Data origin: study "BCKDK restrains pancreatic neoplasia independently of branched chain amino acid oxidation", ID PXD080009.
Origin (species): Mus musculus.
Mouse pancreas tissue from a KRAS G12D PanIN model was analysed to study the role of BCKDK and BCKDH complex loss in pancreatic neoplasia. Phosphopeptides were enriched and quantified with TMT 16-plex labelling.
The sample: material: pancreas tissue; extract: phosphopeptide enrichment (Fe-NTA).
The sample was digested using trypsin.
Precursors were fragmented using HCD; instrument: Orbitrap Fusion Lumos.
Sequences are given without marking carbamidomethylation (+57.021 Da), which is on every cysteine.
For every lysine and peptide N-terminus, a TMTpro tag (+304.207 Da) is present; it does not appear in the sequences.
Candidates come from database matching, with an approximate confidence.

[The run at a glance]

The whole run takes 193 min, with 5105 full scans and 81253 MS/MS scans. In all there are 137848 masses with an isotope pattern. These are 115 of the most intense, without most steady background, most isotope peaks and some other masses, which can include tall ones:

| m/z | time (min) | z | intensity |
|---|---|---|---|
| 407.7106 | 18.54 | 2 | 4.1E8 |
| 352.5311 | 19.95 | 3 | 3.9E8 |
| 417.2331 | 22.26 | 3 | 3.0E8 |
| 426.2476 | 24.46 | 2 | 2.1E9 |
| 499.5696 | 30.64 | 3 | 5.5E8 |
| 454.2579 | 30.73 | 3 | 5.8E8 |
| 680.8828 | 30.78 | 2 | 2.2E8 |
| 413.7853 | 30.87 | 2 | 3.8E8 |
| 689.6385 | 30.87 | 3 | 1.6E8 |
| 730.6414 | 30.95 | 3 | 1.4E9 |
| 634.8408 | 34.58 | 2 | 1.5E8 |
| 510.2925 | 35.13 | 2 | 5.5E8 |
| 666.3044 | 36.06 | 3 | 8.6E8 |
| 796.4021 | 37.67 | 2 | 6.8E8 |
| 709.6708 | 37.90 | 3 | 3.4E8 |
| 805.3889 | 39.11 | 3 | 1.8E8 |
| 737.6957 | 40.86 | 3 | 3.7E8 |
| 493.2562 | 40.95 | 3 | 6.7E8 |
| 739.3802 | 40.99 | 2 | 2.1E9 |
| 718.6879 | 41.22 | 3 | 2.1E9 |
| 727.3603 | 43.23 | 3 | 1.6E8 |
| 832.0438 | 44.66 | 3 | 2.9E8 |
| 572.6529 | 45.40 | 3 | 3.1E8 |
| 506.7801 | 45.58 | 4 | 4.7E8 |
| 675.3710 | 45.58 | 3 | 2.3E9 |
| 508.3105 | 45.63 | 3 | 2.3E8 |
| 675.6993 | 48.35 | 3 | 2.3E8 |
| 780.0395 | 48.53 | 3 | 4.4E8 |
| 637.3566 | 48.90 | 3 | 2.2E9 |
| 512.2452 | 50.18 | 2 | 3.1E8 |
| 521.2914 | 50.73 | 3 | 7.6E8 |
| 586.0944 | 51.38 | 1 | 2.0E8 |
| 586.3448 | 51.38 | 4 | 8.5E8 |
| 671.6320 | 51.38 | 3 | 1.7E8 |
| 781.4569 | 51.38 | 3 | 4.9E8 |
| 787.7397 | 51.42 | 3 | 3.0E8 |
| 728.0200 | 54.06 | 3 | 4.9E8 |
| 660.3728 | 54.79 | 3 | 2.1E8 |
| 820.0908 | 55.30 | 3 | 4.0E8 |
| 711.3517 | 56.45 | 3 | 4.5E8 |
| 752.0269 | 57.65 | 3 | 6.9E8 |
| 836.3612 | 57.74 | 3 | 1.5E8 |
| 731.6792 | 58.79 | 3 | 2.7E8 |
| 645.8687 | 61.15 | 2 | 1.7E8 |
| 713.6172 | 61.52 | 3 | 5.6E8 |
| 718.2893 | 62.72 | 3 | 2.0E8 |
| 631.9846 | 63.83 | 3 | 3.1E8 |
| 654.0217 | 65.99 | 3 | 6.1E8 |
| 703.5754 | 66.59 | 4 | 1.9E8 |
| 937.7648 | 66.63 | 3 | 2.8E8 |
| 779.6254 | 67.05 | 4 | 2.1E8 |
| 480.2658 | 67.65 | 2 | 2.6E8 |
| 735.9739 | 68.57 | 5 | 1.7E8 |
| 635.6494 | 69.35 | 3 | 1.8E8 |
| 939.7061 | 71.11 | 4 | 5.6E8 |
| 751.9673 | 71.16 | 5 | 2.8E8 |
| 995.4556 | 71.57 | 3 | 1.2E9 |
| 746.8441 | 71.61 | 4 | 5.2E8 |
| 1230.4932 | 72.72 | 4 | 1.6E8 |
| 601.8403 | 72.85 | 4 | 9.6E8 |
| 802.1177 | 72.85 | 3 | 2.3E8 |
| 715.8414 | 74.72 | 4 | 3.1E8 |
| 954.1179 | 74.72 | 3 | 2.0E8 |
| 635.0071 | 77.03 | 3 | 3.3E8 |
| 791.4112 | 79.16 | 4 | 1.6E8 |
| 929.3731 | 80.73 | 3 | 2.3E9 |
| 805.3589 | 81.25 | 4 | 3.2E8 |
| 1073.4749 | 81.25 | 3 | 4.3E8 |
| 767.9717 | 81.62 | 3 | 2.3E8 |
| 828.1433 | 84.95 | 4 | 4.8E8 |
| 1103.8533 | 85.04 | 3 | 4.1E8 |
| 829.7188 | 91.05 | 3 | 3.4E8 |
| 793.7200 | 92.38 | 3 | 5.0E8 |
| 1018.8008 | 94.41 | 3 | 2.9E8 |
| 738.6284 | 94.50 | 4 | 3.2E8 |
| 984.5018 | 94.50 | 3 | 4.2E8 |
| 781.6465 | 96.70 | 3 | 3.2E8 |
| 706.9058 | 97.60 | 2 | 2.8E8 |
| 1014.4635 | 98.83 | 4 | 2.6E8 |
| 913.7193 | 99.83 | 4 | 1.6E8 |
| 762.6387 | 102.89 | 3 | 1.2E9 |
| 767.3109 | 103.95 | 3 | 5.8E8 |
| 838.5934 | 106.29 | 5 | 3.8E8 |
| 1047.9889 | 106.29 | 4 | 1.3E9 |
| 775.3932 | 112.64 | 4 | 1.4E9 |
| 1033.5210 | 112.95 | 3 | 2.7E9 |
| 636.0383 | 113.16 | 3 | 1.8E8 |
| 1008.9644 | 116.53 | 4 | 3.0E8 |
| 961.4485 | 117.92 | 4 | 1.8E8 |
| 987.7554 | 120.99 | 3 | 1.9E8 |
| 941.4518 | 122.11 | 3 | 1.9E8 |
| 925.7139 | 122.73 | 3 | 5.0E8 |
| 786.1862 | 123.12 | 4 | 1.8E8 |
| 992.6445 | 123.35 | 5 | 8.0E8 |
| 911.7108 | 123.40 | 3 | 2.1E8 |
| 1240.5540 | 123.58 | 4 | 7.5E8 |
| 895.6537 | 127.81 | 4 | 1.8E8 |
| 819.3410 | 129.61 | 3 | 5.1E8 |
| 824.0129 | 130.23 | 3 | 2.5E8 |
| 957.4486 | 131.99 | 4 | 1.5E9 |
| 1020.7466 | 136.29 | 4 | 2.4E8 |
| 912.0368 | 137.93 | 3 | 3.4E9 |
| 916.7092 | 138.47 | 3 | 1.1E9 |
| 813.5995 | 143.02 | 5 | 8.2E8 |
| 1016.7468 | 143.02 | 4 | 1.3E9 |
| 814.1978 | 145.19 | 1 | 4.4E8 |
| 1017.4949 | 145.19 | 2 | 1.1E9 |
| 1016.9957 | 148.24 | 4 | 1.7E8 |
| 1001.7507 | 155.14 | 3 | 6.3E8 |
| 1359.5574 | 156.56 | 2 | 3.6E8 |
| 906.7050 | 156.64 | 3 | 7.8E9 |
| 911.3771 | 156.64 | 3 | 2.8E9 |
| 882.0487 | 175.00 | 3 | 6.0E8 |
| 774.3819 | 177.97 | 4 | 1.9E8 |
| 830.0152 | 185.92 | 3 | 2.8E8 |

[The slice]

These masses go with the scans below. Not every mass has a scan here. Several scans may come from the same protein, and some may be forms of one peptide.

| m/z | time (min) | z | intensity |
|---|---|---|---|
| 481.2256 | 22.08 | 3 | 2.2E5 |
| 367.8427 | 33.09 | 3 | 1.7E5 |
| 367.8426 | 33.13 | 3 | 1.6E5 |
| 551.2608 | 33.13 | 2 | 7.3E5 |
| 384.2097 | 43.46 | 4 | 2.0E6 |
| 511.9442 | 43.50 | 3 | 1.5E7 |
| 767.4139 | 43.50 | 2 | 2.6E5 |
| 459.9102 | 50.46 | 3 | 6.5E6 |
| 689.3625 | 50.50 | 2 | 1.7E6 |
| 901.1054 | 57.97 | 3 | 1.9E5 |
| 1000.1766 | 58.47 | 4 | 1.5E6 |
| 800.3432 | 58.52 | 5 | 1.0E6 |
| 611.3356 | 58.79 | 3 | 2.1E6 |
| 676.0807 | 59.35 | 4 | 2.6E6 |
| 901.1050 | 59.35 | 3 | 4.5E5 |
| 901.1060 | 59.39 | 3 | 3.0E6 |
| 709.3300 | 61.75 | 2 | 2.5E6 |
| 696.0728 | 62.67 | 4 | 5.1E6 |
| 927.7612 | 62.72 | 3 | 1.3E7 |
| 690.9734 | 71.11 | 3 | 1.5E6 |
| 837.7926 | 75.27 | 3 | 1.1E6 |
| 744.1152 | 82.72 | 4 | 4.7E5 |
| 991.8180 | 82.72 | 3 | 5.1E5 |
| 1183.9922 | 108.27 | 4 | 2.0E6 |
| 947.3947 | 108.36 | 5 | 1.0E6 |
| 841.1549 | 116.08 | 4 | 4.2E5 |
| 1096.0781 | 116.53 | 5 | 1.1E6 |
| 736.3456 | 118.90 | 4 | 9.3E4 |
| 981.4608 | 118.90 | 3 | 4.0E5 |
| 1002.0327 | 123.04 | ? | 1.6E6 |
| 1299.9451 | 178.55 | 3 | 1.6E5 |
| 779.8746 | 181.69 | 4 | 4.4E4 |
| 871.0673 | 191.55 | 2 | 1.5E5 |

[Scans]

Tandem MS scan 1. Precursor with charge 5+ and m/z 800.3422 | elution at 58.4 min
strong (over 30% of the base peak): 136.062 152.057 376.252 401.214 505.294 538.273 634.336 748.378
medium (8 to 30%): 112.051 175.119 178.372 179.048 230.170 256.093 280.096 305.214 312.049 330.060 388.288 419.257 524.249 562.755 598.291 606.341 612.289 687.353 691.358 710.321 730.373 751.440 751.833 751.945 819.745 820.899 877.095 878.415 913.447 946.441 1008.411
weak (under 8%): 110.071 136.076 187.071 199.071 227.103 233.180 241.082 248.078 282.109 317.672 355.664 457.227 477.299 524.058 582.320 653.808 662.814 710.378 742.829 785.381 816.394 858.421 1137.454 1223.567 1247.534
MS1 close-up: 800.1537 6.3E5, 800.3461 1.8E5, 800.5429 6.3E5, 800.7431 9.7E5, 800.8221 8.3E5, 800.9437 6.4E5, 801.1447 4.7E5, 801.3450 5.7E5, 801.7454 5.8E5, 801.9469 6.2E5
Sequences that fit:
#1 AEEGGES[Phospho]EGDAS[Phospho]EKDAKEGGS[Phospho]DGDHPER (fairly high, 95%)
Identified fragments: 175.119 = y(1), 401.214 = y(3), 538.273 = y(4), 710.321 = y(6), 355.664 = y(6)^2, 376.252 = b(1), 505.294 = b(2), 634.336 = b(3), 691.358 = b(4), 748.378 = b(5), 1008.411 = y(10)-H3PO4, 1137.454 = y(11)-H3PO4, 785.381 = y(12)-H3PO4^2, 820.899 = y(13)-H3PO4^2, 878.415 = y(14)-H3PO4^2, 730.373 = b(5)-H2O, 946.441 = b(7)-H3PO4, 1247.534 = b(10)-H3PO4, 477.299 = a(2), 606.341 = a(3), 187.071 = internal-EG, 227.103 = internal-PE, 110.071 = immonium H, 305.214 = intact tag

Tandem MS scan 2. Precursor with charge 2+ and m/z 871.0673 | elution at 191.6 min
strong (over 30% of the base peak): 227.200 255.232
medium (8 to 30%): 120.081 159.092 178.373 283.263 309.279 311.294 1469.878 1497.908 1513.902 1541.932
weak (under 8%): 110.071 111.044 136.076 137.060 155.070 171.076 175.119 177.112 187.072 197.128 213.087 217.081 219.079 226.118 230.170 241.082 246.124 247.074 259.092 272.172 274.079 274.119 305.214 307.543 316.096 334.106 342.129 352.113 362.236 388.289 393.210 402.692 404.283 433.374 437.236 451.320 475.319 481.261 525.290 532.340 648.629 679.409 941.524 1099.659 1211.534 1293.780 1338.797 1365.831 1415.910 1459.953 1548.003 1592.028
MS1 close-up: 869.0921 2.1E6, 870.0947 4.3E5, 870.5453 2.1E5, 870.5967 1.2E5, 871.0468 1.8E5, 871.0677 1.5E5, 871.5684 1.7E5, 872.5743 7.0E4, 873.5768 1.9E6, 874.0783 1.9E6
Sequences that fit: not identified

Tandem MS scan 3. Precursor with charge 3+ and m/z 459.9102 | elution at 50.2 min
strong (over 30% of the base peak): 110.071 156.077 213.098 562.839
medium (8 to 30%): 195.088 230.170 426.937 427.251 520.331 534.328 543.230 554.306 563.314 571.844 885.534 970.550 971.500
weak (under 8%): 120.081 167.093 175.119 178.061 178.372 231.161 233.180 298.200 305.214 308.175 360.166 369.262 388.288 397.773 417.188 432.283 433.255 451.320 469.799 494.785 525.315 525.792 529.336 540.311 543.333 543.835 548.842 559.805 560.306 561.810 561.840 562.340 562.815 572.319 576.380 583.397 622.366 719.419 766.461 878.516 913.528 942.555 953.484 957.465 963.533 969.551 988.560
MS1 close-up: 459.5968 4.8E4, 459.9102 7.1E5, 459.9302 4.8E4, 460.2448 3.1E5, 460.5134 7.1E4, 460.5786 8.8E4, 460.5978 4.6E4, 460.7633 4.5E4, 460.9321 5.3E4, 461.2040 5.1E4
Sequences that fit:
#1 KGS[Phospho]GFGH (high, 99%)
Identified fragments: 156.077 = y(1), 213.098 = y(2), 360.166 = y(3), 417.188 = y(4), 369.262 = b(1)^2, 397.773 = b(2)^2, 195.088 = y(2)-H2O, 543.230 = y(6)-H3PO4, 432.283 = b(3)-H3PO4^2, 534.328 = b(5)-H3PO4^2, 562.839 = b(6)-H3PO4^2, 427.251 = precursor-H3PO4^3, 110.071 = immonium H, 120.081 = immonium F, 305.214 = intact tag

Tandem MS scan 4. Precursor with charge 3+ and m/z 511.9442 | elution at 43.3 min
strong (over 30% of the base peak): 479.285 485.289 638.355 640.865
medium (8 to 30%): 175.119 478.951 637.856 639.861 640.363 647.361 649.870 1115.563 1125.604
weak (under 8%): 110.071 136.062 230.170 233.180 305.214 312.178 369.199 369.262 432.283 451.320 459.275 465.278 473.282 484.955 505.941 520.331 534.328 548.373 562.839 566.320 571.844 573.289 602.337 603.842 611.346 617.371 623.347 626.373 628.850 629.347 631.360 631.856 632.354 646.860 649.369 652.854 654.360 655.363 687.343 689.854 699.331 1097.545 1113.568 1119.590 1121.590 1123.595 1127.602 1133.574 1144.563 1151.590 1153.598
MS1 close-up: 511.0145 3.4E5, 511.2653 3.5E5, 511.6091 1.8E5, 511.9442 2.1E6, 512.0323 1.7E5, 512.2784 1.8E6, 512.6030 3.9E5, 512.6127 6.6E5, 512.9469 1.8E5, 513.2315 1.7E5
Relative to scan 3, this peptide measures about 156.10 Da heavier. The peaks in common include that scan's b(1)^2. Shifted by that mass: scan 3's y(1) to 312.178 (y(2) here), y(2) to 369.199 (y(3) here), y(4) to 573.289 (y(5) here).
Sequences that fit:
#1 KGS[Phospho]GFGHR (high, 99%)
Identified fragments: 175.119 = y(1), 312.178 = y(2), 369.199 = y(3), 573.289 = y(5), 369.262 = b(1)^2, 699.331 = y(7)-H3PO4, 432.283 = b(3)-H3PO4^2, 534.328 = b(5)-H3PO4^2, 562.839 = b(6)-H3PO4^2, 479.285 = precursor-H3PO4^3, 505.941 = precursor-H2O^3, 110.071 = immonium H, 305.214 = intact tag

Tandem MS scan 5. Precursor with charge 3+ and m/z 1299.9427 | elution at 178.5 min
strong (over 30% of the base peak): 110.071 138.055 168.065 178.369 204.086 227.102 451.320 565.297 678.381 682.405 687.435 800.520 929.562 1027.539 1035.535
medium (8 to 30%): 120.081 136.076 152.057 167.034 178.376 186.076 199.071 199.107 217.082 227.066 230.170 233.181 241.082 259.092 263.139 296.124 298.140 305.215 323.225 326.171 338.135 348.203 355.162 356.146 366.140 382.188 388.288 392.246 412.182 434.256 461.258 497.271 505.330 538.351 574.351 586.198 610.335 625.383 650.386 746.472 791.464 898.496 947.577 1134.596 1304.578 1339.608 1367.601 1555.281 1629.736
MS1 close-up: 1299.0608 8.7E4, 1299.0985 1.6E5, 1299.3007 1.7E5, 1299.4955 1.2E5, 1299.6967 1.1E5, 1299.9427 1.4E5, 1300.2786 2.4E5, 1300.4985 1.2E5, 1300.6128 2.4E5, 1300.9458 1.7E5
Sequences that fit:
#1 SIS[Phospho]LLEPSESESTPEAGGLPEVFSSDEEPLHPF (fairly high, 90%)
Identified fragments: 263.139 = y(2), 610.335 = y(5), 1304.578 = y(11), 1629.736 = y(14), 392.246 = b(1), 505.330 = b(2), 898.496 = b(5), 1027.539 = b(6), 382.188 = y(3)-H2O, 574.351 = b(3)-H3PO4, 687.435 = b(4)-H3PO4, 800.520 = b(5)-H3PO4, 929.562 = b(6)-H3PO4, 298.140 = internal-PEA, 326.171 = internal-PEV, 338.135 = internal-EEP-H2O, 348.203 = internal-PLH, 355.162 = internal-PEAG, 356.146 = internal-EEP, 412.182 = internal-PEAGG, 110.071 = immonium H, 120.081 = immonium F, 305.215 = intact tag

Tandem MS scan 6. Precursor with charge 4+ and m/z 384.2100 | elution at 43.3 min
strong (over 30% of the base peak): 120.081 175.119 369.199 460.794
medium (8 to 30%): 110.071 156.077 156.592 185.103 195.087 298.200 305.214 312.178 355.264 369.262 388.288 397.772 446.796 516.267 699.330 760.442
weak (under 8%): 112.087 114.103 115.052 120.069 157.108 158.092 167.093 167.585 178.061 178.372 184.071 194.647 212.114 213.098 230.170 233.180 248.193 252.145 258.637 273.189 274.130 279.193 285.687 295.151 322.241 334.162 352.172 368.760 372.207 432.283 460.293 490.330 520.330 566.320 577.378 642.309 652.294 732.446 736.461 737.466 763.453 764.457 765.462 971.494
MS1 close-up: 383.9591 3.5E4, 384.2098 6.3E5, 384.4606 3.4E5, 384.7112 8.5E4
The same neutral mass as scan 4, at another charge and at about the same time. Shared peaks include scan 4's b(1)^2, y(1), y(2) and y(3).
Sequences that fit:
#1 KGS[Phospho]GFGHR (high, 99%)
Identified fragments: 175.119 = y(1), 312.178 = y(2), 156.592 = y(2)^2, 369.199 = y(3), 185.103 = y(3)^2, 516.267 = y(4), 258.637 = y(4)^2, 369.262 = b(1)^2, 397.772 = b(2)^2, 157.108 = y(1)-H2O, 158.092 = y(1)-NH3, 295.151 = y(2)-NH3, 352.172 = y(3)-NH3, 642.309 = y(6)-H3PO4, 699.330 = y(7)-H3PO4, 432.283 = b(3)-H3PO4^2, 460.794 = b(4)-H3PO4^2, 167.093 = internal-GH-CO, 195.087 = internal-GH, 110.071 = immonium H, 112.087 = immonium R-NH3, 120.081 = immonium F, 305.214 = intact tag

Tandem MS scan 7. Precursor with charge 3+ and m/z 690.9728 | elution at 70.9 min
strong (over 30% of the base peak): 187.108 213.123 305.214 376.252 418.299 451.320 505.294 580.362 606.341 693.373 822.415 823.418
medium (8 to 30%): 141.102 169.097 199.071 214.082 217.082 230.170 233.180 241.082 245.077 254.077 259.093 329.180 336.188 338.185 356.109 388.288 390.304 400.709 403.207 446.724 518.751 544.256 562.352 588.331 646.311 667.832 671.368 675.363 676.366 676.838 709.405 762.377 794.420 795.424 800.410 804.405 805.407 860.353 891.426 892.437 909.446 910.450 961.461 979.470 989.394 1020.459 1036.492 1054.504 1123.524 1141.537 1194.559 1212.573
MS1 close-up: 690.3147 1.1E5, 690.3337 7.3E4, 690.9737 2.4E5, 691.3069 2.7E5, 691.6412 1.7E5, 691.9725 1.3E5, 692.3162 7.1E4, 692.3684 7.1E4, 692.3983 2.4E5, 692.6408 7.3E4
Sequences that fit:
#1 ICS[Phospho]DEEEDEEK (high, 99%)
Identified fragments: 451.320 = y(1), 580.362 = y(2), 709.405 = y(3), 418.299 = b(1), 860.353 = b(4), 989.394 = b(5), 562.352 = y(2)-H2O, 762.377 = b(4)-H3PO4, 891.426 = b(5)-H3PO4, 1020.459 = b(6)-H3PO4, 390.304 = a(1), 305.214 = intact tag, 892.437 = b(5)-H3PO4 iso1

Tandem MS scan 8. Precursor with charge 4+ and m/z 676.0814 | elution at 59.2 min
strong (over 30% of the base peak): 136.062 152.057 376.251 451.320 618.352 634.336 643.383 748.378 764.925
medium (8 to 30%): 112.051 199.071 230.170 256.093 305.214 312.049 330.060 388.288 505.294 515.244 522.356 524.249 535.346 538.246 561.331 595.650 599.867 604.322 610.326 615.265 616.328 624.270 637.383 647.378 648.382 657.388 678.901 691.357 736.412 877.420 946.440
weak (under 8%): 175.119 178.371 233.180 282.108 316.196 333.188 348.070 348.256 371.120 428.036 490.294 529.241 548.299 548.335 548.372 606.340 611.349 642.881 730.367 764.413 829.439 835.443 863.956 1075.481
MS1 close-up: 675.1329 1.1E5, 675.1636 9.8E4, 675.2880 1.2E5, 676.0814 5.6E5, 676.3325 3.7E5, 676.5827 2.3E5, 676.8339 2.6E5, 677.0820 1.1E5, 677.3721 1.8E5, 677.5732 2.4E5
Compared with scan 1, this peptide measures about 1296.38 Da lighter. The peaks in common include that scan's b(1), b(2), b(3), b(4) and b(5).
Sequences that fit:
#1 AEEGGES[Phospho]EGDASEKDAK (high, 99%)
Identified fragments: 451.320 = y(1), 522.356 = y(2), 637.383 = y(3), 535.346 = y(4)^2, 599.867 = y(5)^2, 643.383 = y(6)^2, 678.901 = y(7)^2, 736.412 = y(8)^2, 764.925 = y(9)^2, 829.439 = y(10)^2, 376.251 = b(1), 505.294 = b(2), 634.336 = b(3), 691.357 = b(4), 748.378 = b(5), 877.420 = b(6), 863.956 = y(11)-H3PO4^2, 616.328 = b(3)-H2O, 730.367 = b(5)-H2O, 946.440 = b(7)-H3PO4, 1075.481 = b(8)-H3PO4, 348.256 = a(1), 606.340 = a(3), 548.335 = internal-KD, 764.413 = internal-SEKD, 305.214 = intact tag

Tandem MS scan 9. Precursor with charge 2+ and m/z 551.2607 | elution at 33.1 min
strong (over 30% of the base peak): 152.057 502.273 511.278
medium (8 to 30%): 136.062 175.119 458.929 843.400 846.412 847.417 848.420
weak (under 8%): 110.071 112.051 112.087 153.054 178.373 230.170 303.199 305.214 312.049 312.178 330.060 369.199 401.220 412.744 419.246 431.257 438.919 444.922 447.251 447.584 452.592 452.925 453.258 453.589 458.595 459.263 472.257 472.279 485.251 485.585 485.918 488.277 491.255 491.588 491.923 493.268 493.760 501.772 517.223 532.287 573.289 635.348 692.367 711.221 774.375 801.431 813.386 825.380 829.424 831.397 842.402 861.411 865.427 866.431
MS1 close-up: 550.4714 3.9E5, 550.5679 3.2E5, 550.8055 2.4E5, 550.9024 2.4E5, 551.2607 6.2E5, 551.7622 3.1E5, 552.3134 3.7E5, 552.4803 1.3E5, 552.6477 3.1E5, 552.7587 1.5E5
Against scan 4, this peptide measures about 432.30 Da lighter. Shared peaks include that scan's y(1), y(2), y(3) and y(5).
Sequences that fit:
#1 GS[Phospho]GFGHR (high, 99%)
Identified fragments: 175.119 = y(1), 312.178 = y(2), 369.199 = y(3), 573.289 = y(5), 431.257 = b(2)-H3PO4, 488.277 = b(3)-H3PO4, 635.348 = b(4)-H3PO4, 692.367 = b(5)-H3PO4, 829.424 = b(6)-H3PO4, 502.273 = precursor-H3PO4^2, 110.071 = immonium H, 112.087 = immonium R-NH3, 305.214 = intact tag

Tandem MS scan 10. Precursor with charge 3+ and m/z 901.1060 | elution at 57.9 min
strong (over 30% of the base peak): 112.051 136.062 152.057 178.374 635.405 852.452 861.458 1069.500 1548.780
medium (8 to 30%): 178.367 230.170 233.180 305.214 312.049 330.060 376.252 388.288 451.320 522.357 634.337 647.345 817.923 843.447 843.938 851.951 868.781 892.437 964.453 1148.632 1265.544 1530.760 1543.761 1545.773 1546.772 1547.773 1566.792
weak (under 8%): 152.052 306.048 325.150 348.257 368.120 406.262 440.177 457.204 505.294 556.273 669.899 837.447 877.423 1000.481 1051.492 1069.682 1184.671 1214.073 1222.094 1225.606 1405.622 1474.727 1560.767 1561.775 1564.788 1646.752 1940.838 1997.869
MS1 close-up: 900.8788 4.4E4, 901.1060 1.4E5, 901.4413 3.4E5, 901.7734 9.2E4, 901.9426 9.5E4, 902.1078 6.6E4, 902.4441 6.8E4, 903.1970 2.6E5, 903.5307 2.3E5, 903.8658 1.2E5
The same neutral mass as scan 8, at another charge. A modification may sit on another residue here, which would move the fragments between the two sites. Recurring here: scan 8's b(1), b(2), b(3), b(6), y(1) and y(2).
Sequences that fit:
#1 AEEGGESEGDAS[Phospho]EKDAK (fairly high, 90%)
Identified fragments: 451.320 = y(1), 522.357 = y(2), 1069.682 = y(4), 376.252 = b(1), 505.294 = b(2), 634.337 = b(3), 877.423 = b(6), 964.453 = b(7), 1265.544 = b(10), 669.899 = y(7)-H3PO4^2, 348.257 = a(1), 305.214 = intact tag

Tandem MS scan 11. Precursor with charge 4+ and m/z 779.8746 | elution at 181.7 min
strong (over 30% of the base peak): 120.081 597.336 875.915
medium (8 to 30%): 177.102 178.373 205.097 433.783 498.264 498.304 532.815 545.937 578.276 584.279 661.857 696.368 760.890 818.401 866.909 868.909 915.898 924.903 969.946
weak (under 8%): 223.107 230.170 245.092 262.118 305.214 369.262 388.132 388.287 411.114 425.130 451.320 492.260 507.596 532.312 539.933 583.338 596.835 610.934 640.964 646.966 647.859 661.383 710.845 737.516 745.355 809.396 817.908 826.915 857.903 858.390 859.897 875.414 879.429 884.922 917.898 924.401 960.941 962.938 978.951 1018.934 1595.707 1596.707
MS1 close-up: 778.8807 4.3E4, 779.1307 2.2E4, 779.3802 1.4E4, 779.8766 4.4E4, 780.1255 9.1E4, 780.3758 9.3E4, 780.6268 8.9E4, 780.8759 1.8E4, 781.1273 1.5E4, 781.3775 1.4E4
Sequences that fit: unassigned

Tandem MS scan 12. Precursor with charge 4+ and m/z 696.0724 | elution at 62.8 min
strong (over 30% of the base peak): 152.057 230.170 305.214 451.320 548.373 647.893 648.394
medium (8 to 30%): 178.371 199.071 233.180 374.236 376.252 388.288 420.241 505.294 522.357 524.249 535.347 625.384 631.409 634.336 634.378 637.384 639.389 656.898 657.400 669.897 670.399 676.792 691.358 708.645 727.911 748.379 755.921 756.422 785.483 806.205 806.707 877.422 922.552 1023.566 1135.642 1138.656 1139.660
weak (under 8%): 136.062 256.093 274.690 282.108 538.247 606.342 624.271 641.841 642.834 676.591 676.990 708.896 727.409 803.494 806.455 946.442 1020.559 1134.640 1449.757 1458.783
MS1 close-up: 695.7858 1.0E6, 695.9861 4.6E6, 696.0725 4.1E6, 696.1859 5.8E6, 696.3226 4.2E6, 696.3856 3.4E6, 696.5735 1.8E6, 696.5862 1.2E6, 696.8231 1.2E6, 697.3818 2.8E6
Against scan 8, the neutral mass is about 79.96 Da heavier. Recurring here: that scan's b(3), b(4), b(5), b(6), y(1), y(2), y(3) and y(4)^2.
Sequences that fit:
#1 AEEGGES[Phospho]EGDAS[Phospho]EKDAK (high, 99%)
Identified fragments: 451.320 = y(1), 522.357 = y(2), 637.384 = y(3), 535.347 = y(4)^2, 376.252 = b(1), 505.294 = b(2), 634.336 = b(3), 691.358 = b(4), 748.379 = b(5), 877.422 = b(6), 634.378 = y(6)-H3PO4^2, 669.897 = y(7)-H3PO4^2, 727.409 = y(8)-H3PO4^2, 755.921 = y(9)-H3PO4^2, 946.442 = b(7)-H3PO4, 606.342 = a(3), 305.214 = intact tag, 670.399 = y(7)-H3PO4^2 iso1, 727.911 = y(8)-H3PO4^2 iso1, 756.422 = y(9)-H3PO4^2 iso1

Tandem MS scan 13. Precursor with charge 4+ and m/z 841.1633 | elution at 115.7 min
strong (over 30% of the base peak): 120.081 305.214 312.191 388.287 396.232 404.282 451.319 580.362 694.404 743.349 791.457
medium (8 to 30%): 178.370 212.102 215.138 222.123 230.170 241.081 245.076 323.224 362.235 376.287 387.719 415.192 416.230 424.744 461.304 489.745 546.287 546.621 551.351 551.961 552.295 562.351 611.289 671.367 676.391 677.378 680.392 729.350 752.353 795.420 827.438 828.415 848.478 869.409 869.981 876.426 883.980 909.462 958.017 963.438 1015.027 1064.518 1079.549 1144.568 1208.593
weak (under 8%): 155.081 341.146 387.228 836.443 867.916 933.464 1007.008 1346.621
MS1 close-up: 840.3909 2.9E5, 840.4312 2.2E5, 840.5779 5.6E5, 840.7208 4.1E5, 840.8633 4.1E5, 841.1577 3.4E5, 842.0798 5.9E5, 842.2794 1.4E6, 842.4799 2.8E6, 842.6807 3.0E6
Sequences that fit:
#1 VFEDNS[Phospho]NEKLFDEEEGPNEK (high, 99%)
Identified fragments: 451.319 = y(1), 580.362 = y(2), 694.404 = y(3), 791.457 = y(4), 396.232 = y(4)^2, 848.478 = y(5), 424.744 = y(5)^2, 404.282 = b(1), 551.351 = b(2), 680.392 = b(3), 795.420 = b(4), 909.462 = b(5), 876.426 = b(9)^2, 562.351 = y(2)-H2O, 676.391 = y(3)-H2O, 677.378 = y(3)-NH3, 387.228 = y(4)-H2O^2, 387.719 = y(4)-NH3^2, 416.230 = y(5)-NH3^2, 827.438 = b(9)-H3PO4^2, 867.916 = b(9)-NH3^2, 883.980 = b(10)-H3PO4^2, 1015.027 = b(12)-H3PO4^2, 1079.549 = b(13)-H3PO4^2, 1208.593 = b(15)-H3PO4^2, 376.287 = a(1), 155.081 = internal-GP, 212.102 = internal-PN, 245.076 = internal-ED, 341.146 = internal-PNE, 120.081 = immonium F, 305.214 = intact tag

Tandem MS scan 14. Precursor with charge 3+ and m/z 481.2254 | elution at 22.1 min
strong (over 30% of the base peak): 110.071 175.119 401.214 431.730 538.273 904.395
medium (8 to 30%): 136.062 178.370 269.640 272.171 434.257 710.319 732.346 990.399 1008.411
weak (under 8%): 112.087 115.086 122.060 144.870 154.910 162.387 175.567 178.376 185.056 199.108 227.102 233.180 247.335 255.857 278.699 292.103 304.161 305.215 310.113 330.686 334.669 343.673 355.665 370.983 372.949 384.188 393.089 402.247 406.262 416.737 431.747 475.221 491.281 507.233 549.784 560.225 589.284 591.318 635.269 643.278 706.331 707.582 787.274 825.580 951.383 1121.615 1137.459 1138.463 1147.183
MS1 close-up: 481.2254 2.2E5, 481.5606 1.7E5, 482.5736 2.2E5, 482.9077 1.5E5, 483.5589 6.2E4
Against scan 1, the neutral mass is about 2556.02 Da lighter. Recurring here: scan 1's y(1), y(3), y(4), y(6) and y(6)^2.
Sequences that fit:
#1 EGGS[Dehydrated]DGDHPER (medium, 80%)
#2 EGGSD[Dehydrated]GDHPER (very low, 5%)
Identified fragments, assuming the first: 175.119 = y(1), 304.161 = y(2), 401.214 = y(3), 538.273 = y(4), 269.640 = y(4)^2, 710.319 = y(6), 355.665 = y(6)^2, 951.383 = y(9), 1008.411 = y(10), 434.257 = b(1), 491.281 = b(2), 732.346 = b(5), 904.395 = b(7), 384.188 = y(3)-NH3, 990.399 = y(10)-H2O, 406.262 = a(1), 475.221 = precursor-H2O^3, 185.056 = internal-S[Dehydrated]D, 199.108 = internal-PE-CO, 227.102 = internal-PE, 310.113 = internal-GDH, 110.071 = immonium H, 112.087 = immonium R-NH3, 305.215 = intact tag

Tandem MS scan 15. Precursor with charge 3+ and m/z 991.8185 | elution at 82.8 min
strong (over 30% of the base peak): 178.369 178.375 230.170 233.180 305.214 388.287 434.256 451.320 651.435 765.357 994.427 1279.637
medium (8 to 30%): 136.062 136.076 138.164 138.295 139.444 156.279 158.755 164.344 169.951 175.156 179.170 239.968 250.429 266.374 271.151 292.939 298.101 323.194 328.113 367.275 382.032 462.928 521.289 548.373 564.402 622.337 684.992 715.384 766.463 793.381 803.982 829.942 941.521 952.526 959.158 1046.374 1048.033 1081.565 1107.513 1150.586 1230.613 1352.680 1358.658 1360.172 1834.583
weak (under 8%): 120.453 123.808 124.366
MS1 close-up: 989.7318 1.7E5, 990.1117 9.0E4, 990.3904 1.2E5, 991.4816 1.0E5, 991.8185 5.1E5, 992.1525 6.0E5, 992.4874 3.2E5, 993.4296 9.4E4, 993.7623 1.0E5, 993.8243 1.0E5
Sequences that fit:
#1 ESEDNDLGKES[Phospho]EGEDSLK (high, 99%)
Identified fragments: 451.320 = y(1), 564.402 = y(2), 651.435 = y(3), 766.463 = y(4), 952.526 = y(6), 1081.565 = y(7), 1048.033 = y(13)^2, 434.256 = b(1), 521.289 = b(2), 765.357 = b(4), 994.427 = b(6), 1107.513 = b(7), 1150.586 = y(8)-H3PO4, 1279.637 = y(9)-H3PO4, 941.521 = y(12)-H3PO4^2, 622.337 = a(3), 959.158 = precursor-H3PO4^3, 305.214 = intact tag

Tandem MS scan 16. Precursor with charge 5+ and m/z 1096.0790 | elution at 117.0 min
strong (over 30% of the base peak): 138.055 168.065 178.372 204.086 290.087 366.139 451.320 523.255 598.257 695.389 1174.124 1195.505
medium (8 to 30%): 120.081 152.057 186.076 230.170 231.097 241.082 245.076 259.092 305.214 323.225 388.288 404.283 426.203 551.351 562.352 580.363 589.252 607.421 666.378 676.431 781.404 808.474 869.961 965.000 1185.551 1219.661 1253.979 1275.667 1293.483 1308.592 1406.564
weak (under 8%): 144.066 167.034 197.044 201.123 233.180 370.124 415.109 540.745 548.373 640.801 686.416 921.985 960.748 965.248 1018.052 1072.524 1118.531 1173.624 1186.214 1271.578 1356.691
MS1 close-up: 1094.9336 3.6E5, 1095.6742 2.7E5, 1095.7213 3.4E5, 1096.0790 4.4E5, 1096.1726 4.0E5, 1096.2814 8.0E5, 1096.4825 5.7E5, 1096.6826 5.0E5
Sequences that fit:
#1 VFDDDS[Phospho]DDIEEEEEADEKECEDADDKEEDNDIDEK via the M+1 peak (fairly high, 90%)
Identified fragments: 451.320 = y(1), 580.363 = y(2), 695.389 = y(3), 808.474 = y(4), 921.985 = y(10)^2, 1072.524 = y(13)^2, 1118.531 = y(20)^3, 404.283 = b(1), 551.351 = b(2), 666.378 = b(3), 781.404 = b(4), 1293.483 = b(8), 1406.564 = b(9), 562.352 = y(2)-H2O, 1185.551 = y(15)-H2O^2, 1195.505 = b(8)-H3PO4, 1308.592 = b(9)-H3PO4, 120.081 = immonium F, 305.214 = intact tag

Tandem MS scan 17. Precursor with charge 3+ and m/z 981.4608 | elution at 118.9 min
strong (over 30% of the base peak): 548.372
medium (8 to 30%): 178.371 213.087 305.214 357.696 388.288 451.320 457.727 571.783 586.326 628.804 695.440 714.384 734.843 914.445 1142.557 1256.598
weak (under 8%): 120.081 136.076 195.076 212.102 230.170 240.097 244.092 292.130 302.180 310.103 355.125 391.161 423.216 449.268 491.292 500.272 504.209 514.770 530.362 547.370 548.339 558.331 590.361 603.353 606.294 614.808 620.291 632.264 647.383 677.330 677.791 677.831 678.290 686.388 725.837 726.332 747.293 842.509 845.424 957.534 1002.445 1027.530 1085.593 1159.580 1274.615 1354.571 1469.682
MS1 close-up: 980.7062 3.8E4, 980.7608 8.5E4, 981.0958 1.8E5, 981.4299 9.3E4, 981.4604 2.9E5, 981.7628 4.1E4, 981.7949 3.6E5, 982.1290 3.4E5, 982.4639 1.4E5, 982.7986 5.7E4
Sequences that fit:
#1 GSHQMS[Phospho]LDNPDYQQDFFPK (high, 99%)
Identified fragments: 451.320 = y(1), 548.372 = y(2), 695.440 = y(3), 842.509 = y(4), 957.534 = y(5), 1085.593 = y(6), 449.268 = b(2), 586.326 = b(3), 714.384 = b(4), 357.696 = b(4)^2, 845.424 = b(5), 423.216 = b(5)^2, 1354.571 = b(9), 677.791 = b(9)^2, 530.362 = y(2)-H2O, 914.445 = b(6)-H3PO4, 457.727 = b(6)-H3PO4^2, 1027.530 = b(7)-H3PO4, 1142.557 = b(8)-H3PO4, 571.783 = b(8)-H3PO4^2, 1256.598 = b(9)-H3PO4, 628.804 = b(9)-H3PO4^2, 677.330 = b(10)-H3PO4^2, 734.843 = b(11)-H3PO4^2, 558.331 = a(3), 686.388 = a(4), 212.102 = internal-NP, 213.087 = internal-PD, 244.092 = internal-QD, 292.130 = internal-YQ, 391.161 = internal-QDF, 504.209 = internal-PDYQ, 632.264 = internal-PDYQQ, 747.293 = internal-PDYQQD, 120.081 = immonium F, 136.076 = immonium Y, 305.214 = intact tag, 677.831 = b(10)-H3PO4^2 iso1, 678.290 = b(9)^2 iso1

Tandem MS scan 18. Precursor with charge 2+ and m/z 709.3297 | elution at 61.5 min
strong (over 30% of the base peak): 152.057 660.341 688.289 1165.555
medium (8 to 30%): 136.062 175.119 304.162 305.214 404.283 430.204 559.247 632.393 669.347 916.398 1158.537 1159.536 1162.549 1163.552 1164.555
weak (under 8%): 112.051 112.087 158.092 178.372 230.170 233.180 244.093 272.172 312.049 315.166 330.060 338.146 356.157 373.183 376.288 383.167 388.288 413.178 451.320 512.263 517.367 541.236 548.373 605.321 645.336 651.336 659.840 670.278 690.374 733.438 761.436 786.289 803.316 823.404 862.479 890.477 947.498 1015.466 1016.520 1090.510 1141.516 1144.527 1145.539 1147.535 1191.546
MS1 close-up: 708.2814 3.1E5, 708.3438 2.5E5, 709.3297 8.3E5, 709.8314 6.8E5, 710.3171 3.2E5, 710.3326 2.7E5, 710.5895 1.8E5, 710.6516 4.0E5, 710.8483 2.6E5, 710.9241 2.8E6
Sequences that fit:
#1 VLDEEGS[Phospho]ER (high, 99%)
Identified fragments: 175.119 = y(1), 304.162 = y(2), 404.283 = b(1), 517.367 = b(2), 632.393 = b(3), 761.436 = b(4), 890.477 = b(5), 947.498 = b(6), 158.092 = y(1)-NH3, 373.183 = y(3)-H3PO4, 430.204 = y(4)-H3PO4, 559.247 = y(5)-H3PO4, 688.289 = y(6)-H3PO4, 803.316 = y(7)-H3PO4, 916.398 = y(8)-H3PO4, 1016.520 = b(7)-H3PO4, 376.288 = a(1), 733.438 = a(4), 862.479 = a(5), 660.341 = precursor-H3PO4^2, 112.087 = immonium R-NH3, 305.214 = intact tag

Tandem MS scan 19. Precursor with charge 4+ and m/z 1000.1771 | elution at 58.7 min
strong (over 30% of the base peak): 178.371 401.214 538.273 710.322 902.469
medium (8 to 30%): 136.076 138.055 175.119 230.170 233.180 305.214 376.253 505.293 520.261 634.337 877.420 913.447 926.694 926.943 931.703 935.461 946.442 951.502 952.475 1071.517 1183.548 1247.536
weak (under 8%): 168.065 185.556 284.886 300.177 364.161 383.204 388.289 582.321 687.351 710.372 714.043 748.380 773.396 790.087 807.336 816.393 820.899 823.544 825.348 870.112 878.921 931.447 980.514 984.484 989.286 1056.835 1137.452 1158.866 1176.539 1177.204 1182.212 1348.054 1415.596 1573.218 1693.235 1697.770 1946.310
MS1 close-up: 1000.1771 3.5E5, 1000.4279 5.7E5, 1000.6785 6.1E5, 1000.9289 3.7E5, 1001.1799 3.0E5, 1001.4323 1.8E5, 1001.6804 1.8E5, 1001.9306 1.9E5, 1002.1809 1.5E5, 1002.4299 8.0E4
Same neutral mass as scan 1, at another charge and at about the same time. Shared peaks include scan 1's b(1), b(2), b(3), b(5), y(1), y(3), y(4) and y(6).
Sequences that fit:
#1 AEEGGES[Phospho]EGDAS[Phospho]EKDAKEGGS[Phospho]DGDHPER (fairly high, 95%)
Identified fragments: 175.119 = y(1), 401.214 = y(3), 538.273 = y(4), 710.322 = y(6), 825.348 = y(7), 376.253 = b(1), 505.293 = b(2), 634.337 = b(3), 748.380 = b(5), 877.420 = b(6), 383.204 = y(3)-H2O, 520.261 = y(4)-H2O, 807.336 = y(7)-H2O, 1137.452 = y(11)-H3PO4, 820.899 = y(13)-H3PO4^2, 946.442 = b(7)-H3PO4, 1247.536 = b(10)-H3PO4, 364.161 = internal-HPE, 305.214 = intact tag

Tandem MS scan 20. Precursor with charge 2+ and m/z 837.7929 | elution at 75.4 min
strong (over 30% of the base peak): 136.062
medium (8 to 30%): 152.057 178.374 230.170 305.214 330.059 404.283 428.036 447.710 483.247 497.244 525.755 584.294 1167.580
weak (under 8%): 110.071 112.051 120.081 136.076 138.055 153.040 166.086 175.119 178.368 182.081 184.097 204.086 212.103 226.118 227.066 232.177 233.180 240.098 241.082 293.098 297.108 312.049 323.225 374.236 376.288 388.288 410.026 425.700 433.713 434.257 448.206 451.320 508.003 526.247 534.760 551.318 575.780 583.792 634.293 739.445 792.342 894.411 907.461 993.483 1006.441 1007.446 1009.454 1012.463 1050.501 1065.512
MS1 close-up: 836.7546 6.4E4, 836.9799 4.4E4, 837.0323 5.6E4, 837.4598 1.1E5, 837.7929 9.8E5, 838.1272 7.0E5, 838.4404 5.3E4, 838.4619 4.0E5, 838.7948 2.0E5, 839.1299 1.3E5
Sequences that fit: no confident match

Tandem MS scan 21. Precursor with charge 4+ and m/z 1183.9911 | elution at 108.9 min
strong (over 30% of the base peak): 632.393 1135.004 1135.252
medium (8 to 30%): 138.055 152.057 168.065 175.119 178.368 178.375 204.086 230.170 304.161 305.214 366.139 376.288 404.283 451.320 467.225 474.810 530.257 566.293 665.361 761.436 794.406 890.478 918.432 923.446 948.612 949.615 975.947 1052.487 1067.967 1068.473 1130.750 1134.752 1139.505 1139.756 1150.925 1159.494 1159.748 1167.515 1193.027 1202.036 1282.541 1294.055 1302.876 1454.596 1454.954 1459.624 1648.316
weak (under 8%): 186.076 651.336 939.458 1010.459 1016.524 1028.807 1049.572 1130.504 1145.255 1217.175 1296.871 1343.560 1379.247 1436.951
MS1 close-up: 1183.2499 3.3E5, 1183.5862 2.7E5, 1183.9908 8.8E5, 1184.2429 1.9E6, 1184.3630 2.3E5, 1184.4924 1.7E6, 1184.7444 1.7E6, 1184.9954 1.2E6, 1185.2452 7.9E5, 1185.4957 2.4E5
Relative to scan 18, this peptide measures about 3315.29 Da heavier. The peaks in common include that scan's b(1), b(3), b(4), b(5), y(1) and y(2).
Sequences that fit:
#1 VLDEEGS[Phospho]EREFEEDS[Phospho]DEKEEEGDDDEEEVVYER (high, 99%)
Identified fragments: 175.119 = y(1), 304.161 = y(2), 467.225 = y(3), 566.293 = y(4), 665.361 = y(5), 794.406 = y(6), 923.446 = y(7), 1052.487 = y(8), 1167.515 = y(9), 1282.541 = y(10), 1454.596 = y(12), 1202.036 = y(17)^2, 404.283 = b(1), 632.393 = b(3), 761.436 = b(4), 890.478 = b(5), 1193.027 = y(17)-H2O^2, 1294.055 = y(19)-H3PO4^2, 1016.524 = b(7)-H3PO4, 651.336 = b(9)-H3PO4^2, 918.432 = b(13)-H3PO4^2, 975.947 = b(14)-H3PO4^2, 376.288 = a(1), 1159.494 = precursor-H3PO4^4, 305.214 = intact tag, 1159.748 = precursor-H3PO4^4 iso1

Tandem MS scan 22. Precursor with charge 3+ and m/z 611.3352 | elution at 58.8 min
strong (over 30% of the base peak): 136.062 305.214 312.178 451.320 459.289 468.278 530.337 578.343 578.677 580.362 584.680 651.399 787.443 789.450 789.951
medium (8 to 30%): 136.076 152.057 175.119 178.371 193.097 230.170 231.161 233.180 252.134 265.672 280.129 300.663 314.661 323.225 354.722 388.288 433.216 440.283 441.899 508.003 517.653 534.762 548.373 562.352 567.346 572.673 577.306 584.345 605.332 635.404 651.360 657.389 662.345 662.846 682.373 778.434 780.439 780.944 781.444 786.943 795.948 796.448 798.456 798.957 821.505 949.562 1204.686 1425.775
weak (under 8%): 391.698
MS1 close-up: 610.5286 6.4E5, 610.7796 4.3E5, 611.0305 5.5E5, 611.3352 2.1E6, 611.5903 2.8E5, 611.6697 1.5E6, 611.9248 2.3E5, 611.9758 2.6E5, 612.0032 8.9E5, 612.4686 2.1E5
Sequences that fit:
#1 RS[Phospho]PGTGAGLAEK (high, 99%)
Identified fragments: 451.320 = y(1), 580.362 = y(2), 651.399 = y(3), 821.505 = y(5), 949.562 = y(7), 1204.686 = y(10), 231.161 = b(1)^2, 314.661 = b(2)^2, 391.698 = b(4)^2, 534.762 = b(8)^2, 562.352 = y(2)-H2O, 530.337 = b(2)-H3PO4, 265.672 = b(2)-H3PO4^2, 433.216 = b(5)-H2O^2, 578.677 = precursor-H3PO4^3, 605.332 = precursor-H2O^3, 305.214 = intact tag

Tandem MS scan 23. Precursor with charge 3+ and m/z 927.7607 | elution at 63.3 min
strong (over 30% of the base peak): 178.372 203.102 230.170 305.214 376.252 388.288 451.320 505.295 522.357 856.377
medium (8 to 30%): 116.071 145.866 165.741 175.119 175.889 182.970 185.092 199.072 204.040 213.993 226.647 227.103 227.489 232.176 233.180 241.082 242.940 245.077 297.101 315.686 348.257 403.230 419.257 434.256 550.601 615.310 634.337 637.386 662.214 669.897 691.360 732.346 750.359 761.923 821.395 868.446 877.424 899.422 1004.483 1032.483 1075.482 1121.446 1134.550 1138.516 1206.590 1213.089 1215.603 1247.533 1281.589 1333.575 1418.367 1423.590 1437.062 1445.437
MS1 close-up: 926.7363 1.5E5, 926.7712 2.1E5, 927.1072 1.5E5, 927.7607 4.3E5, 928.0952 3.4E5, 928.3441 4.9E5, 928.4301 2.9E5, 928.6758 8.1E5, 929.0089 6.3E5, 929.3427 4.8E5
The same neutral mass as scan 12, at another charge and at about the same time. The peaks in common include scan 12's b(1), b(2), b(3), b(4), b(6), y(1), y(2) and y(3).
Sequences that fit:
#1 AEEGGES[Phospho]EGDAS[Phospho]EKDAK (high, 99%)
Identified fragments: 451.320 = y(1), 522.357 = y(2), 637.386 = y(3), 376.252 = b(1), 505.295 = b(2), 634.337 = b(3), 691.360 = b(4), 877.424 = b(6), 669.897 = y(7)-H3PO4^2, 1075.482 = b(8)-H3PO4, 1247.533 = b(10)-H3PO4, 348.257 = a(1), 305.214 = intact tag

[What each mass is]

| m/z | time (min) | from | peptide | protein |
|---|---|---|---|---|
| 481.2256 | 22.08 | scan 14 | EGGS[Dehydrated]DGDHPER (site uncertain) | Htatsf1 |
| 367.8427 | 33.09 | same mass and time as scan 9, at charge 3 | GS[Phospho]GFGHR | Gjb1 |
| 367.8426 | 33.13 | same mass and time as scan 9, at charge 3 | GS[Phospho]GFGHR | Gjb1 |
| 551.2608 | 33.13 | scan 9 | GS[Phospho]GFGHR | Gjb1 |
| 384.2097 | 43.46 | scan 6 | KGS[Phospho]GFGHR | Gjb1 |
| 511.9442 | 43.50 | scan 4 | KGS[Phospho]GFGHR | Gjb1 |
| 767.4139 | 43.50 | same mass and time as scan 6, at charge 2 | KGS[Phospho]GFGHR | Gjb1 |
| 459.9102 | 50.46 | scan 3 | KGS[Phospho]GFGH | Gjb1 |
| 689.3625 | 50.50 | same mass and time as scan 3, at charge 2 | KGS[Phospho]GFGH | Gjb1 |
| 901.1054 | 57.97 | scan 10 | AEEGGESEGDAS[Phospho]EKDAK | Htatsf1 |
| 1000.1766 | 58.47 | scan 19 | AEEGGES[Phospho]EGDAS[Phospho]EKDAKEGGS[Phospho]DGDHPER | Htatsf1 |
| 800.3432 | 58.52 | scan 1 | AEEGGES[Phospho]EGDAS[Phospho]EKDAKEGGS[Phospho]DGDHPER | Htatsf1 |
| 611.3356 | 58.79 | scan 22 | RS[Phospho]PGTGAGLAEK | Gjb1 |
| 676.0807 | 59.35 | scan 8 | AEEGGES[Phospho]EGDASEKDAK | Htatsf1 |
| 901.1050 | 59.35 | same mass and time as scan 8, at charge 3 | AEEGGES[Phospho]EGDASEKDAK | Htatsf1 |
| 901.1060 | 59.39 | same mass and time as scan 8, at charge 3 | AEEGGES[Phospho]EGDASEKDAK | Htatsf1 |
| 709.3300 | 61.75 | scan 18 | VLDEEGS[Phospho]ER | Htatsf1 |
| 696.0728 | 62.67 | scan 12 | AEEGGES[Phospho]EGDAS[Phospho]EKDAK | Htatsf1 |
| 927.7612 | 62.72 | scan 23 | AEEGGES[Phospho]EGDAS[Phospho]EKDAK | Htatsf1 |
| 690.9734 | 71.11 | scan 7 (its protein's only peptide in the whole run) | ICS[Phospho]DEEEDEEK | Ubn1 (rests on one peptide) |
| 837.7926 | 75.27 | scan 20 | unassigned | - |
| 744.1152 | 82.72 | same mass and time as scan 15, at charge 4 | ESEDNDLGKES[Phospho]EGEDSLK | Htatsf1 |
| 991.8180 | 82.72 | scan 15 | ESEDNDLGKES[Phospho]EGEDSLK | Htatsf1 |
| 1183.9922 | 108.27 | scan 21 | VLDEEGS[Phospho]EREFEEDS[Phospho]DEKEEEGDDDEEEVVYER | Htatsf1 |
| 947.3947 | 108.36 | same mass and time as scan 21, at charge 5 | VLDEEGS[Phospho]EREFEEDS[Phospho]DEKEEEGDDDEEEVVYER | Htatsf1 |
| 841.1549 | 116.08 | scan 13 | VFEDNS[Phospho]NEKLFDEEEGPNEK | Htatsf1 |
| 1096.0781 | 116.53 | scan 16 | VFDDDS[Phospho]DDIEEEEEADEKECEDADDKEEDNDIDEK via the M+1 peak | Htatsf1 |
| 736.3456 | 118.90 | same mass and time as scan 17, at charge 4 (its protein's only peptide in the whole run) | GSHQMS[Phospho]LDNPDYQQDFFPK | Egfr (rests on one peptide) |
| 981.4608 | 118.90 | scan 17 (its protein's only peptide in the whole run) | GSHQMS[Phospho]LDNPDYQQDFFPK | Egfr (rests on one peptide) |
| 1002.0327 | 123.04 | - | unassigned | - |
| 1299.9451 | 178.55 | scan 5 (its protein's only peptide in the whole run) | SIS[Phospho]LLEPSESESTPEAGGLPEVFSSDEEPLHPF | Ssh3 (rests on one peptide) |
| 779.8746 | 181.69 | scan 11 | unassigned | - |
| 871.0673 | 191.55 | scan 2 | unassigned | - |

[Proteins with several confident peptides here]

- Scans 1, 8, 10, 12, 13, 14, 15, 16, 18, 19, 21 and 23: 8 peptides of 17S U2 SnRNP complex component HTATSF1 (Htatsf1, Q8BGC0). These scans cover residues 435-462, 518-535, 607-674 and 700-719 of its 757 residues.
- Scans 3, 4, 6, 9 and 22: 4 peptides of Gap junction beta-1 protein (Gjb1, P28230). These scans cover residues 231-238 and 265-276 of its 283 residues.